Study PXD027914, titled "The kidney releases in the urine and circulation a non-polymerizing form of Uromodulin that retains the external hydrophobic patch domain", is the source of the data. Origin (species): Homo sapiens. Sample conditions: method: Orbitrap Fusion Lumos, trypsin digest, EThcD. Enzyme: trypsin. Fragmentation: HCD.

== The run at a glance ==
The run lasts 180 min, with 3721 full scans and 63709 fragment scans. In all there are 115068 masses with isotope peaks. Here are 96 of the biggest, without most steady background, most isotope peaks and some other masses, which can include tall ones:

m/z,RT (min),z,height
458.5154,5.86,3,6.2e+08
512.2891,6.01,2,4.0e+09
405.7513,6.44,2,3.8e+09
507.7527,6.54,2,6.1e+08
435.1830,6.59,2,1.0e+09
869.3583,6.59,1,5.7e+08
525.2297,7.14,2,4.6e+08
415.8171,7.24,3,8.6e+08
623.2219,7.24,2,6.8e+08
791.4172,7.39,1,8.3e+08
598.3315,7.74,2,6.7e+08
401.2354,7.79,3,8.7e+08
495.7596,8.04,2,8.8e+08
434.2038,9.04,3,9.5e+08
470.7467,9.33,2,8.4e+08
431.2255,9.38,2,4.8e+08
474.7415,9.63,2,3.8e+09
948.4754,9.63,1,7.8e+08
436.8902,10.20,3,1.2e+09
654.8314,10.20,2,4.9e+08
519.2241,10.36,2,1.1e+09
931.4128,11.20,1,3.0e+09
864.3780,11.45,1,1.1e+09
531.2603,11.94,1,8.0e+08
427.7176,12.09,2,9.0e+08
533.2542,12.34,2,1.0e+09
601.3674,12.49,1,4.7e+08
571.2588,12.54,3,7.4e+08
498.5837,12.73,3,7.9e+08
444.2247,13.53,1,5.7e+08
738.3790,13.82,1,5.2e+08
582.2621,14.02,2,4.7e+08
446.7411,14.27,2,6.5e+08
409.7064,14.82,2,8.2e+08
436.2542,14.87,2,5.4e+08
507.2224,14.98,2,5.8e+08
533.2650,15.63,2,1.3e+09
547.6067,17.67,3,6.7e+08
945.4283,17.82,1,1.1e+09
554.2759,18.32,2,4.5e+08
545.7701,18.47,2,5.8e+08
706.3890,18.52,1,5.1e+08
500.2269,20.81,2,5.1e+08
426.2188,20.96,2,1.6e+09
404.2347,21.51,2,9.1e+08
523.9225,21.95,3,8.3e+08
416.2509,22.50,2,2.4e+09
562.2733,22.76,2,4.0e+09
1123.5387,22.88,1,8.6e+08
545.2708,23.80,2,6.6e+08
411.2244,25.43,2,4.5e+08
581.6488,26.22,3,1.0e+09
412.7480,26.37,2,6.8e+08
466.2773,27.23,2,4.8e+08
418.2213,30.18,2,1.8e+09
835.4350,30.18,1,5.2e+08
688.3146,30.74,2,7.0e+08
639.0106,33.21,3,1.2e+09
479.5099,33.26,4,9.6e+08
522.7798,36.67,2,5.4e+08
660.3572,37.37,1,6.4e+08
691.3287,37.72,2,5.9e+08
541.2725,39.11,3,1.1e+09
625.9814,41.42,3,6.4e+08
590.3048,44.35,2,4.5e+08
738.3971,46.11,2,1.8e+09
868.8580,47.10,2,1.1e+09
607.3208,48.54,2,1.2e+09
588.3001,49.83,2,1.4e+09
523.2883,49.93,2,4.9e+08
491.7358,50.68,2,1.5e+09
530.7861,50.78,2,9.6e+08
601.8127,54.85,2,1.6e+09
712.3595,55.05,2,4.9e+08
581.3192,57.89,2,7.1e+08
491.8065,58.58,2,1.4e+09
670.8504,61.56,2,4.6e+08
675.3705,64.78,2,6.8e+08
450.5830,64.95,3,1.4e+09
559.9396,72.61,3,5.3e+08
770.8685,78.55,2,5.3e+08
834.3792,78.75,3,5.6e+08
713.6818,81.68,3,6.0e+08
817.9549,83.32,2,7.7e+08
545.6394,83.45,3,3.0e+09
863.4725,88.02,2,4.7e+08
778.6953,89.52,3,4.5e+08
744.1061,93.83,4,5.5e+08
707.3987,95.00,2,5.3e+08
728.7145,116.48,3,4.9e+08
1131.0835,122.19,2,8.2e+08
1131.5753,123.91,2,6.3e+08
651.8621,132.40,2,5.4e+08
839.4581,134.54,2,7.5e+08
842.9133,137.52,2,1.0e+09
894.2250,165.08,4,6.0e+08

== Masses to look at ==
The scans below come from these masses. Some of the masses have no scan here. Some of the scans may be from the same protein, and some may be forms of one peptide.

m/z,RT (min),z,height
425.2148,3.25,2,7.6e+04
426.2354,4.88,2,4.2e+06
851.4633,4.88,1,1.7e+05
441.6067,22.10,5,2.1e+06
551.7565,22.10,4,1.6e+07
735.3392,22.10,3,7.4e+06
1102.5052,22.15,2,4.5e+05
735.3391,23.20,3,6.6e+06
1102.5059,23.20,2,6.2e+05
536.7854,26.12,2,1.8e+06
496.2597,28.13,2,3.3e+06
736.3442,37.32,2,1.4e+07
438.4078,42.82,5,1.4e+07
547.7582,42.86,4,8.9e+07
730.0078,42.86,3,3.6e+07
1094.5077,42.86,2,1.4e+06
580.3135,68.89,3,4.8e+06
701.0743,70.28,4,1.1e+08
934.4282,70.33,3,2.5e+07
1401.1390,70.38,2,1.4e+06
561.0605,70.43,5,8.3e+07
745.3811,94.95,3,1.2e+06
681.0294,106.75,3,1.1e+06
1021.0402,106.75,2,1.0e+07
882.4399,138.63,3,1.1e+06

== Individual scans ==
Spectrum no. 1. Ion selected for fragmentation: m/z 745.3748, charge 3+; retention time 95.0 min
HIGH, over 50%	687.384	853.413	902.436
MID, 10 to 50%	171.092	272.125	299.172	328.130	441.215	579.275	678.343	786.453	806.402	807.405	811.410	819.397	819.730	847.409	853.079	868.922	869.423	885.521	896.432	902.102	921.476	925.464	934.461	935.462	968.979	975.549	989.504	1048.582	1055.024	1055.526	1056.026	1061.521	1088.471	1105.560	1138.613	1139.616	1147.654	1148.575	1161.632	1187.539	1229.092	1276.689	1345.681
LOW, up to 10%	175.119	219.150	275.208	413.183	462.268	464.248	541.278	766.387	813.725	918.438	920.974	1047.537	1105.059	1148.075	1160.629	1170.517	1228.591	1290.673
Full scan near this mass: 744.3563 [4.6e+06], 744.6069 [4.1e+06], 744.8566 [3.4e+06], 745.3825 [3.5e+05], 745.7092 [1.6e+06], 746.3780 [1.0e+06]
Labelled peaks: no ion series assigned
Assignment: none found

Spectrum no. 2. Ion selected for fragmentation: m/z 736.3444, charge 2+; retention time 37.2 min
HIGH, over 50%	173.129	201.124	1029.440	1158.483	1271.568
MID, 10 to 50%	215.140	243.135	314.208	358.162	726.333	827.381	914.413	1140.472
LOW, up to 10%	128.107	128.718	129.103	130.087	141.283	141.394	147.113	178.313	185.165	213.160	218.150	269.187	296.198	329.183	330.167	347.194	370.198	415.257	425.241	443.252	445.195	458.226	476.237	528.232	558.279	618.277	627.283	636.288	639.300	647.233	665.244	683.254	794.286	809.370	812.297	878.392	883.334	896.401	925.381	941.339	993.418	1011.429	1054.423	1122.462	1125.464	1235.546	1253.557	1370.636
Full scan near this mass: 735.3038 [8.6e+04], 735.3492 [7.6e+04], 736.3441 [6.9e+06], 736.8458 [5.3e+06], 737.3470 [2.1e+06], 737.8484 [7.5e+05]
Labelled peaks: {"147.11": "y1", "218.15": "y2", "347.19": "y3", "476.24": "y4", "639.30": "y5", "726.33": "y6", "827.38": "y7", "914.41": "y8", "1029.44": "y9", "1158.48": "y10", "1271.57": "y11", "636.29": "y11^2", "1370.64": "y12", "201.12": "b2", "314.21": "b3", "443.25": "b4", "558.28": "b5", "129.10": "y1-18", "130.09": "y1-17", "329.18": "y3-18", "330.17": "y3-17", "458.23": "y4-18", "809.37": "y7-18", "896.40": "y8-18", "1011.43": "y9-18", "1140.47": "y10-18", "1253.56": "y11-18", "627.28": "y11-18^2", "296.20": "b3-18", "425.24": "b4-18", "173.13": "a2", "415.26": "a4", "185.17": "int. VL-28", "213.16": "int. VL", "215.14": "int. LE-28", "243.14": "int. LE", "358.16": "int. LEN[Deamidated]", "445.20": "int. LEN[Deamidated]S"}
Assignment: TVLEN[Deamidated]STSYEEAK (confidence 99%)

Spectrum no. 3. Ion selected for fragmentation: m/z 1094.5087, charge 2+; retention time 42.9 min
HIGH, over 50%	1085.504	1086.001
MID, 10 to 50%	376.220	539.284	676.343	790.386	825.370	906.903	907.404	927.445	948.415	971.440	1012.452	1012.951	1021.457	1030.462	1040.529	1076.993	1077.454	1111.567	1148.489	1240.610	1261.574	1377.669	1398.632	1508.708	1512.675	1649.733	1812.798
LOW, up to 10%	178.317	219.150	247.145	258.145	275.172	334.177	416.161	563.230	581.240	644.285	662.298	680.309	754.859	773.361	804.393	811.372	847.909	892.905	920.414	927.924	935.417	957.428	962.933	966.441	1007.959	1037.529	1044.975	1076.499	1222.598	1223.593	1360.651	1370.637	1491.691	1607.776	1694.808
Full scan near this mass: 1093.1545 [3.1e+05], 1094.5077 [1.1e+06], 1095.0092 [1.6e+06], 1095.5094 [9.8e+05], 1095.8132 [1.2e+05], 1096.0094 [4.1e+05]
Labelled peaks: {"275.17": "y2", "376.22": "y3", "539.28": "y4", "676.34": "y5", "790.39": "y6", "927.45": "y7", "1040.53": "y8", "1111.57": "y9", "1240.61": "y10", "1377.67": "y11", "1508.71": "y12", "754.86": "y12^2", "1607.78": "y13", "804.39": "y13^2", "1694.81": "y14", "847.91": "y14^2", "927.92": "y15^2", "971.44": "y16^2", "1044.98": "y17^2", "247.15": "b2", "334.18": "b3", "581.24": "b5", "680.31": "b6", "948.42": "b8", "1077.45": "b9", "1148.49": "b10", "1261.57": "b11", "1398.63": "b12", "1512.68": "b13", "1649.73": "b14", "825.37": "b14^2", "1812.80": "b15", "906.90": "b15^2", "957.43": "b16^2", "1021.46": "b17^2", "258.15": "y2-17", "773.36": "y6-17", "1222.60": "y10-18", "1223.59": "y10-17", "1360.65": "y11-17", "1491.69": "y12-17", "962.93": "y16-17^2", "563.23": "b5-18", "662.30": "b6-18", "1012.45": "b17-18^2", "1012.95": "b17-17^2", "219.15": "a2", "920.41": "a8", "1370.64": "a12", "1085.50": "p-18^2", "1086.00": "p-17^2", "907.40": "b15^2+i"}
Assignment: VFSC[Carbamidomethyl]SVMHEALHNHYTQK (confidence 99%)

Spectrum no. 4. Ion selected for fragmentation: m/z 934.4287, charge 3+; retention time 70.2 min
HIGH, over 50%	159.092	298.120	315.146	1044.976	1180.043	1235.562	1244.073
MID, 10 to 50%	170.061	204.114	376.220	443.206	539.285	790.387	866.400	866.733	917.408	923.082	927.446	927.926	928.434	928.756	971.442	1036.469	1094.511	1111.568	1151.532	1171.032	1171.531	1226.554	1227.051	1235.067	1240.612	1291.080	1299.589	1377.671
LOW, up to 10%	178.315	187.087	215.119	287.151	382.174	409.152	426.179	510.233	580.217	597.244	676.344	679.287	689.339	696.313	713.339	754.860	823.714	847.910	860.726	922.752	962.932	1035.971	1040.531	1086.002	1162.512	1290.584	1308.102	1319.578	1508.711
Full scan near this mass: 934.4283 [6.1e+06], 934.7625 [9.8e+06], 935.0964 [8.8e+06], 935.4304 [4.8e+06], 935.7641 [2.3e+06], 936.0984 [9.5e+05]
Against scan 3, the neutral mass is about 613.26 Da heavier. Recurring here: scan 3's y10, y11, y12, y12^2, y14^2, y15^2, y16^2 and y17^2.
Labelled peaks: {"376.22": "y3", "539.29": "y4", "676.34": "y5", "790.39": "y6", "927.45": "y7", "1040.53": "y8", "1111.57": "y9", "1240.61": "y10", "1377.67": "y11", "689.34": "y11^2", "1508.71": "y12", "754.86": "y12^2", "847.91": "y14^2", "927.93": "y15^2", "971.44": "y16^2", "1044.98": "y17^2", "1094.51": "y18^2", "1151.53": "y19^2", "1180.04": "y20^2", "1244.07": "y21^2", "1308.10": "y22^2", "315.15": "b2", "443.21": "b3", "713.34": "b6", "962.93": "y16-17^2", "1035.97": "y17-18^2", "1036.47": "y17-17^2", "1086.00": "y18-17^2", "1171.03": "y20-18^2", "1171.53": "y20-17^2", "1235.07": "y21-18^2", "1235.56": "y21-17^2", "1299.59": "y22-17^2", "298.12": "b2-17", "426.18": "b3-17", "597.24": "b5-17", "696.31": "b6-17", "1319.58": "b22-17^2", "287.15": "a2", "928.43": "p-18^3", "928.76": "p-17^3", "159.09": "W immonium"}
Assignment: WQQGNVFSC[Carbamidomethyl]SVMHEALHNHYTQK (confidence 99%)

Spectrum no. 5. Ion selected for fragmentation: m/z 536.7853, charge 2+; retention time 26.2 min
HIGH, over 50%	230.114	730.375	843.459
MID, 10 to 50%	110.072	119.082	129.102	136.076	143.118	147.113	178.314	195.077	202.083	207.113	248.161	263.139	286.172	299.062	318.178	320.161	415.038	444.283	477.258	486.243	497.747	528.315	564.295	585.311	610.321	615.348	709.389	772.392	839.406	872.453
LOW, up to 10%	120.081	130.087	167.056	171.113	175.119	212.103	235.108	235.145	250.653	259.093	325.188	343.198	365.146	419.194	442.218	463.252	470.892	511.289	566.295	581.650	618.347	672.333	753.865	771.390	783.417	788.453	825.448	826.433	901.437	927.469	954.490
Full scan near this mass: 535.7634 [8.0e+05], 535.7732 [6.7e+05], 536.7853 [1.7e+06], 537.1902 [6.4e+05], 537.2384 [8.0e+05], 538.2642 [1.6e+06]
Labelled peaks: {"147.11": "y1", "318.18": "y3", "528.32": "y5", "615.35": "y6", "730.38": "y7", "843.46": "y8", "230.11": "b2", "343.20": "b3", "129.10": "y1-18", "130.09": "y1-17", "511.29": "y5-17", "825.45": "y8-18", "826.43": "y8-17", "954.49": "y9-17", "477.26": "y9-18^2", "212.10": "b2-18", "325.19": "b3-18"}
Assignment: TQIDSPLNGK (confidence 99%)

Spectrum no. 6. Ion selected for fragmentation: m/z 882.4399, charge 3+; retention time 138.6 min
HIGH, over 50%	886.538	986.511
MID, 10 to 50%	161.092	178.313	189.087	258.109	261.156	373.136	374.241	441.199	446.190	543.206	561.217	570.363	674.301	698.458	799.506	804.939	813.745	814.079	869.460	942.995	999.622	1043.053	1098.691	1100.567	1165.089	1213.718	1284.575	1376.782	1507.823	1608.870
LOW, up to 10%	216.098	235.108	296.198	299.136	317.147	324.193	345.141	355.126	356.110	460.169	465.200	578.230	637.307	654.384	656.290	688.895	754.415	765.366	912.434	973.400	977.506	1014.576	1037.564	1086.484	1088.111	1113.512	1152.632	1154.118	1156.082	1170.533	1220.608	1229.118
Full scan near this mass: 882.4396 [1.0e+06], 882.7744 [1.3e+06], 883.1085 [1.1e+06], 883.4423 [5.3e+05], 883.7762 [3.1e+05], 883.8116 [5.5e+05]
Labelled peaks: {"261.16": "y2", "374.24": "y3", "570.36": "y5", "698.46": "y6", "799.51": "y7", "886.54": "y8", "999.62": "y9", "1098.69": "y10", "1213.72": "y11", "1376.78": "y12", "688.90": "y12^2", "1507.82": "y13", "754.42": "y13^2", "1608.87": "y14", "804.94": "y14^2", "869.46": "y15^2", "943.00": "y16^2", "986.51": "y17^2", "1043.05": "y18^2", "1100.57": "y19^2", "1165.09": "y20^2", "1229.12": "y21^2", "189.09": "b2", "317.15": "b3", "446.19": "b4", "561.22": "b5", "674.30": "b6", "977.51": "y17-18^2", "1156.08": "y20-18^2", "1220.61": "y21-17^2", "299.14": "b3-18", "543.21": "b5-18", "656.29": "b6-18", "161.09": "a2", "216.10": "int. SQ", "235.11": "int. SF", "258.11": "int. QE", "345.14": "int. SQE", "355.13": "int. QEN[Deamidated]-18", "373.14": "int. QEN[Deamidated]", "460.17": "int. SQEN[Deamidated]", "465.20": "int. SFET"}
Assignment: TSQEN[Deamidated]ISFETMYDVLSTKPVLNK (confidence 99%)

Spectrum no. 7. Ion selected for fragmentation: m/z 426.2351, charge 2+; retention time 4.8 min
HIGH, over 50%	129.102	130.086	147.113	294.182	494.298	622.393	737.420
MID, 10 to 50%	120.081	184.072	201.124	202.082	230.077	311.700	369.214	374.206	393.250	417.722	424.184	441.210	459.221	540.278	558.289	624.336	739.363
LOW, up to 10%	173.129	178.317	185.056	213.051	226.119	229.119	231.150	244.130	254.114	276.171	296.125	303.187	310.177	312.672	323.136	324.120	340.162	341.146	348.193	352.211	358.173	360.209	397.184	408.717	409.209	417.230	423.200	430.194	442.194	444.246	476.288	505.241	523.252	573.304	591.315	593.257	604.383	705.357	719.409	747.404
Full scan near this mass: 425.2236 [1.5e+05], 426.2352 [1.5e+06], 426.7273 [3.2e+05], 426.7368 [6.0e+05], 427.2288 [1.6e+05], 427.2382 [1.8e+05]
Labelled peaks: {"147.11": "y1", "294.18": "y2", "393.25": "y3", "494.30": "y4", "622.39": "y5", "311.70": "y5^2", "737.42": "y6", "369.21": "y6^2", "230.08": "b2", "358.17": "b3", "459.22": "b4", "558.29": "b5", "705.36": "b6", "129.10": "y1-18", "130.09": "y1-17", "276.17": "y2-18", "476.29": "y4-18", "604.38": "y5-18", "303.19": "y5-17^2", "719.41": "y6-18", "360.21": "y6-18^2", "213.05": "b2-17", "340.16": "b3-18", "341.15": "b3-17", "441.21": "b4-18", "442.19": "b4-17", "540.28": "b5-18", "202.08": "a2", "417.23": "p-18^2", "417.72": "p-17^2", "173.13": "int. TV-28", "201.12": "int. TV", "244.13": "int. N[Deamidated]K", "348.19": "int. TVF", "444.25": "int. N[Deamidated]KTV", "120.08": "F immonium"}
Assignment: NN[Deamidated]KTVFK (confidence 98%)

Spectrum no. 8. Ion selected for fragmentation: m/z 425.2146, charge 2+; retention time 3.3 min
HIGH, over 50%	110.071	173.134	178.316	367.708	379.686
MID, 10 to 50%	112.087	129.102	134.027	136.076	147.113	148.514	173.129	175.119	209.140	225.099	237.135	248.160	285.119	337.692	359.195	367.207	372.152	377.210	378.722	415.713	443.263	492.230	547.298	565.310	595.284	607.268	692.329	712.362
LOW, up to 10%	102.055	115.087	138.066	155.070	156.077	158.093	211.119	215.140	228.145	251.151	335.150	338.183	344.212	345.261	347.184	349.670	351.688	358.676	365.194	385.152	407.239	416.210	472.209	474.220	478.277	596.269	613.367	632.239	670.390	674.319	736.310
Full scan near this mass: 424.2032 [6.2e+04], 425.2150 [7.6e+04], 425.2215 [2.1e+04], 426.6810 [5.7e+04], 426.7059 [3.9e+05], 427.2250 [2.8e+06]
Labelled peaks: {"285.12": "y2", "372.15": "y3", "712.36": "y6", "237.14": "b2", "365.19": "b3", "478.28": "b4", "565.31": "b5", "351.69": "b6^2", "595.28": "y5-18", "596.27": "y5-17", "347.18": "b3-18", "547.30": "b5-18", "209.14": "a2", "416.21": "p-18^2", "338.18": "int. LSH", "102.06": "E immonium", "110.07": "H immonium"}
Assignment: HVQLSHE (confidence 99%)

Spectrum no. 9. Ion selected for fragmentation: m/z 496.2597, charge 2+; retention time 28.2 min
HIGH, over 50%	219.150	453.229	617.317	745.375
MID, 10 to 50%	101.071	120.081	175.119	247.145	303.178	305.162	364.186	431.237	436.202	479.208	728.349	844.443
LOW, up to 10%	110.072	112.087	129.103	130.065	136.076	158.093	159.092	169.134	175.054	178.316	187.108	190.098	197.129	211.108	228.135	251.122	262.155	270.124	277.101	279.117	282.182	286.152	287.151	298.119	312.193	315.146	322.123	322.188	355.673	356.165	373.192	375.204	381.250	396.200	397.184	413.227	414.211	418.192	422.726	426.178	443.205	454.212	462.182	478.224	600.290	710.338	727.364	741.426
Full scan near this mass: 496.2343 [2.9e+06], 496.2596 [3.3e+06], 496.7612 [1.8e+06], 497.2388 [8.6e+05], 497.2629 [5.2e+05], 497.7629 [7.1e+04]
Labelled peaks: {"175.12": "y1", "303.18": "y2", "431.24": "y3", "617.32": "y4", "745.38": "y5", "373.19": "y5^2", "844.44": "y6", "422.73": "y6^2", "247.15": "b2", "375.20": "b3", "158.09": "y1-17", "286.15": "y2-17", "413.23": "y3-18", "414.21": "y3-17", "600.29": "y4-17", "728.35": "y5-17", "219.15": "a2", "228.14": "int. VQ", "287.15": "int. QW-28", "315.15": "int. QW", "443.21": "int. QWQ", "101.07": "Q immonium", "112.09": "R-17 immonium", "120.08": "F immonium", "159.09": "W immonium"}
Assignment: FVQWQQR (confidence 99%)

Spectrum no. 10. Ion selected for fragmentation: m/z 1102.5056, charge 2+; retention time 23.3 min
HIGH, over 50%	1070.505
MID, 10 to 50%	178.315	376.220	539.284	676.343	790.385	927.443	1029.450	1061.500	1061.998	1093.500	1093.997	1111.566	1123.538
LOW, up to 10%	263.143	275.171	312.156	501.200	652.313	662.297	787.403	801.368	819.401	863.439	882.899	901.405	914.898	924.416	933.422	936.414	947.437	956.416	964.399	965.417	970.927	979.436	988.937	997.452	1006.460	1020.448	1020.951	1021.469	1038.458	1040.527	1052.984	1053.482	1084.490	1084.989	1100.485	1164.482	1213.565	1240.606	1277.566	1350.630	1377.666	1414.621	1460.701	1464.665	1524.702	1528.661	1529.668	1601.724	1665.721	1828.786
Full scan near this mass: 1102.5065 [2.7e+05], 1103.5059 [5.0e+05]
Relative to scan 3, this peptide measures about 15.99 Da heavier. Recurring here: that scan's y4, y5, y6, y7, y8, y9, y10 and y11. Moved by the same mass: that scan's b8 to 964.40, b10 to 1164.48, b11 to 1277.57, b12 to 1414.62, b13 to 1528.66.
Labelled peaks: {"275.17": "y2", "376.22": "y3", "539.28": "y4", "676.34": "y5", "790.39": "y6", "927.44": "y7", "1040.53": "y8", "1111.57": "y9", "1240.61": "y10", "1377.67": "y11", "1524.70": "y12", "979.44": "y16^2", "964.40": "b8", "1164.48": "b10", "1277.57": "b11", "1414.62": "b12", "1528.66": "b13", "1665.72": "b14", "1828.79": "b15", "914.90": "b15^2", "965.42": "b16^2", "1029.45": "b17^2", "1460.70": "y12-64", "947.44": "y16-64^2", "970.93": "y16-17^2", "662.30": "b6-18", "1100.49": "b10-64", "1213.57": "b11-64", "1350.63": "b12-64", "1464.67": "b13-64", "1601.72": "b14-64", "956.42": "b16-18^2", "1020.45": "b17-18^2", "1070.51": "p-64^2", "1093.50": "p-18^2", "1094.00": "p-17^2", "1020.95": "b17-18^2+i", "1529.67": "b13+i"}
Assignment: VFSC[Carbamidomethyl]SVM[Oxidation]HEALHNHYTQK (confidence 99%)

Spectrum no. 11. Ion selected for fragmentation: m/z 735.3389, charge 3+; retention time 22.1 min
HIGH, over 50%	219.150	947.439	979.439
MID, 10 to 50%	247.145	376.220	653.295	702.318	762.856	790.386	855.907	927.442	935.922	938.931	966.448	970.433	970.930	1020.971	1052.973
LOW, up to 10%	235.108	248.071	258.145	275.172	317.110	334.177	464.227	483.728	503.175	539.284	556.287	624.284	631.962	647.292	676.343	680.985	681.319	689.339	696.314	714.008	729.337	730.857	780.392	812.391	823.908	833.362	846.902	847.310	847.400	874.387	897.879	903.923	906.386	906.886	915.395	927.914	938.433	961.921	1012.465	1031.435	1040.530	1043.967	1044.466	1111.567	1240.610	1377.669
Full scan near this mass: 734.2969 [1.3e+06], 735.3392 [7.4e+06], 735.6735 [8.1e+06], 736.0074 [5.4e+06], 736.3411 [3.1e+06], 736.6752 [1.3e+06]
The same neutral mass as scan 10, in a different charge state. Recurring here: that scan's y5, y6, y7, y8, y9, y10, y11 and y16^2.
Labelled peaks: {"275.17": "y2", "376.22": "y3", "539.28": "y4", "676.34": "y5", "790.39": "y6", "927.44": "y7", "464.23": "y7^2", "1040.53": "y8", "1111.57": "y9", "556.29": "y9^2", "1240.61": "y10", "1377.67": "y11", "689.34": "y11^2", "762.86": "y12^2", "812.39": "y13^2", "855.91": "y14^2", "935.92": "y15^2", "624.28": "y15^3", "979.44": "y16^2", "653.30": "y16^3", "1052.97": "y17^2", "702.32": "y17^3", "247.15": "b2", "334.18": "b3", "833.36": "b14^2", "258.15": "y2-17", "730.86": "y12-64^2", "780.39": "y13-64^2", "823.91": "y14-64^2", "846.90": "y14-18^2", "847.40": "y14-17^2", "903.92": "y15-64^2", "947.44": "y16-64^2", "970.43": "y16-18^2", "970.93": "y16-17^2", "1020.97": "y17-64^2", "1043.97": "y17-18^2", "1044.47": "y17-17^2", "906.39": "b15-17^2", "219.15": "a2", "714.01": "p-64^3", "729.34": "p-18^3", "235.11": "int. FS", "248.07": "int. SC[Carbamidomethyl]", "906.89": "b15-17^2+i"}
Assignment: VFSC[Carbamidomethyl]SVM[Oxidation]HEALHNHYTQK (confidence 99%)

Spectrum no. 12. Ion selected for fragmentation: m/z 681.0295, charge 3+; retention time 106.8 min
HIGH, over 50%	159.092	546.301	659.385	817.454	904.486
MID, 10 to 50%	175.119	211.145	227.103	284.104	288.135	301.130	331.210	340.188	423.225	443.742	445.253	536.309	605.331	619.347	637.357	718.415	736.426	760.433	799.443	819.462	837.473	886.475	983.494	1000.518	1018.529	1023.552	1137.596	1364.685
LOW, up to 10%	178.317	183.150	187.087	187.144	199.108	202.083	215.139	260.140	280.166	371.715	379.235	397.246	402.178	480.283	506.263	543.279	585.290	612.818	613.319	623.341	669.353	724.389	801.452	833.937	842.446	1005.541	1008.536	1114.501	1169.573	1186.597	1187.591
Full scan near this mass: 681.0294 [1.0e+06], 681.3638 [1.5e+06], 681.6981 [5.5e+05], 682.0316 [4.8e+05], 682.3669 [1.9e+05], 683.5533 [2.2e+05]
Labelled peaks: {"175.12": "y1", "331.21": "y3", "445.25": "y4", "546.30": "y5", "659.39": "y6", "760.43": "y7", "817.45": "y8", "904.49": "y9", "1018.53": "y10", "211.15": "b2", "340.19": "b3", "536.31": "b5", "637.36": "b6", "736.43": "b7", "837.47": "b8", "1023.55": "b9", "1137.60": "b10", "371.72": "y7-18^2", "799.44": "y8-18", "886.48": "y9-18", "443.74": "y9-18^2", "1000.52": "y10-18", "1186.60": "y11-18", "1187.59": "y11-17", "842.45": "y16-18^2", "619.35": "b6-18", "718.42": "b7-18", "819.46": "b8-18", "1005.54": "b9-18", "1364.69": "b13-18", "183.15": "a2", "187.14": "int. TL-28", "199.11": "int. PE-28", "202.08": "int. NS", "215.14": "int. TL", "227.10": "int. PE", "260.14": "int. TW-28", "288.14": "int. TW", "301.13": "int. WN", "397.25": "int. PVTV", "402.18": "int. TWN", "423.23": "int. PEPV", "623.34": "int. PEPVTV", "159.09": "W immonium"}
Assignment: LPEPVTVTWNSGTLTNGVR (confidence 95%)

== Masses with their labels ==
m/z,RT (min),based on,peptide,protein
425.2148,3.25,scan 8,HVQLSHE,DDC
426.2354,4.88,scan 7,NN[Deamidated]KTVFK,ASAH1
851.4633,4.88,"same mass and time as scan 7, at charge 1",NN[Deamidated]KTVFK,ASAH1
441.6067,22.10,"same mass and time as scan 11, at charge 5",VFSC[Carbamidomethyl]SVM[Oxidation]HEALHNHYTQK,Immunoglobulin gamma-1 heavy chain (P0DOX5) (or a close relative)
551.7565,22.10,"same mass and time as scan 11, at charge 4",VFSC[Carbamidomethyl]SVM[Oxidation]HEALHNHYTQK,Immunoglobulin gamma-1 heavy chain (P0DOX5) (or a close relative)
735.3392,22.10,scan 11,VFSC[Carbamidomethyl]SVM[Oxidation]HEALHNHYTQK,Immunoglobulin gamma-1 heavy chain (P0DOX5) (or a close relative)
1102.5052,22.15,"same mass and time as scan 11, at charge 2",VFSC[Carbamidomethyl]SVM[Oxidation]HEALHNHYTQK,Immunoglobulin gamma-1 heavy chain (P0DOX5) (or a close relative)
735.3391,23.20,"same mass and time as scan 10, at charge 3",VFSC[Carbamidomethyl]SVM[Oxidation]HEALHNHYTQK,Immunoglobulin gamma-1 heavy chain (P0DOX5) (or a close relative)
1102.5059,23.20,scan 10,VFSC[Carbamidomethyl]SVM[Oxidation]HEALHNHYTQK,Immunoglobulin gamma-1 heavy chain (P0DOX5) (or a close relative)
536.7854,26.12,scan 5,TQIDSPLNGK,VCAM1
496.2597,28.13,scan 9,FVQWQQR,-
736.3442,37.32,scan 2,TVLEN[Deamidated]STSYEEAK,ASAH1
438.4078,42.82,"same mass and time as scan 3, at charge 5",VFSC[Carbamidomethyl]SVMHEALHNHYTQK,Immunoglobulin gamma-1 heavy chain (P0DOX5) (or a close relative)
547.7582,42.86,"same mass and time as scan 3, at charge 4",VFSC[Carbamidomethyl]SVMHEALHNHYTQK,Immunoglobulin gamma-1 heavy chain (P0DOX5) (or a close relative)
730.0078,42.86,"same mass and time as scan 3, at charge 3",VFSC[Carbamidomethyl]SVMHEALHNHYTQK,Immunoglobulin gamma-1 heavy chain (P0DOX5) (or a close relative)
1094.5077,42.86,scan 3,VFSC[Carbamidomethyl]SVMHEALHNHYTQK,Immunoglobulin gamma-1 heavy chain (P0DOX5) (or a close relative)
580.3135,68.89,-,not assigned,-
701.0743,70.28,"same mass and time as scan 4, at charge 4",WQQGNVFSC[Carbamidomethyl]SVMHEALHNHYTQK,Immunoglobulin gamma-1 heavy chain (P0DOX5) (or a close relative)
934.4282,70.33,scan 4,WQQGNVFSC[Carbamidomethyl]SVMHEALHNHYTQK,Immunoglobulin gamma-1 heavy chain (P0DOX5) (or a close relative)
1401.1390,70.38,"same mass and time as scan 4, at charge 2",WQQGNVFSC[Carbamidomethyl]SVMHEALHNHYTQK,Immunoglobulin gamma-1 heavy chain (P0DOX5) (or a close relative)
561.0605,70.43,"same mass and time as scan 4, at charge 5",WQQGNVFSC[Carbamidomethyl]SVMHEALHNHYTQK,Immunoglobulin gamma-1 heavy chain (P0DOX5) (or a close relative)
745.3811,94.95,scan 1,not assigned,-
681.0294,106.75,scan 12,LPEPVTVTWNSGTLTNGVR,-
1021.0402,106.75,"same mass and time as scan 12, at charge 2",LPEPVTVTWNSGTLTNGVR,-
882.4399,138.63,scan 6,TSQEN[Deamidated]ISFETMYDVLSTKPVLNK,ASAH1

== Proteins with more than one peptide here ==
- Scans 2, 6 and 7: 3 peptides of Acid ceramidase (ASAH1, Q13510). These scans cover residues 194-200, 255-267 and 344-366 of its 395 residues.
- Scans 3, 4, 10 and 11: 2 peptides of Immunoglobulin gamma-1 heavy chain (P0DOX5). These scans cover residues 419-441 of its 449 residues. Each could also come from a close relative.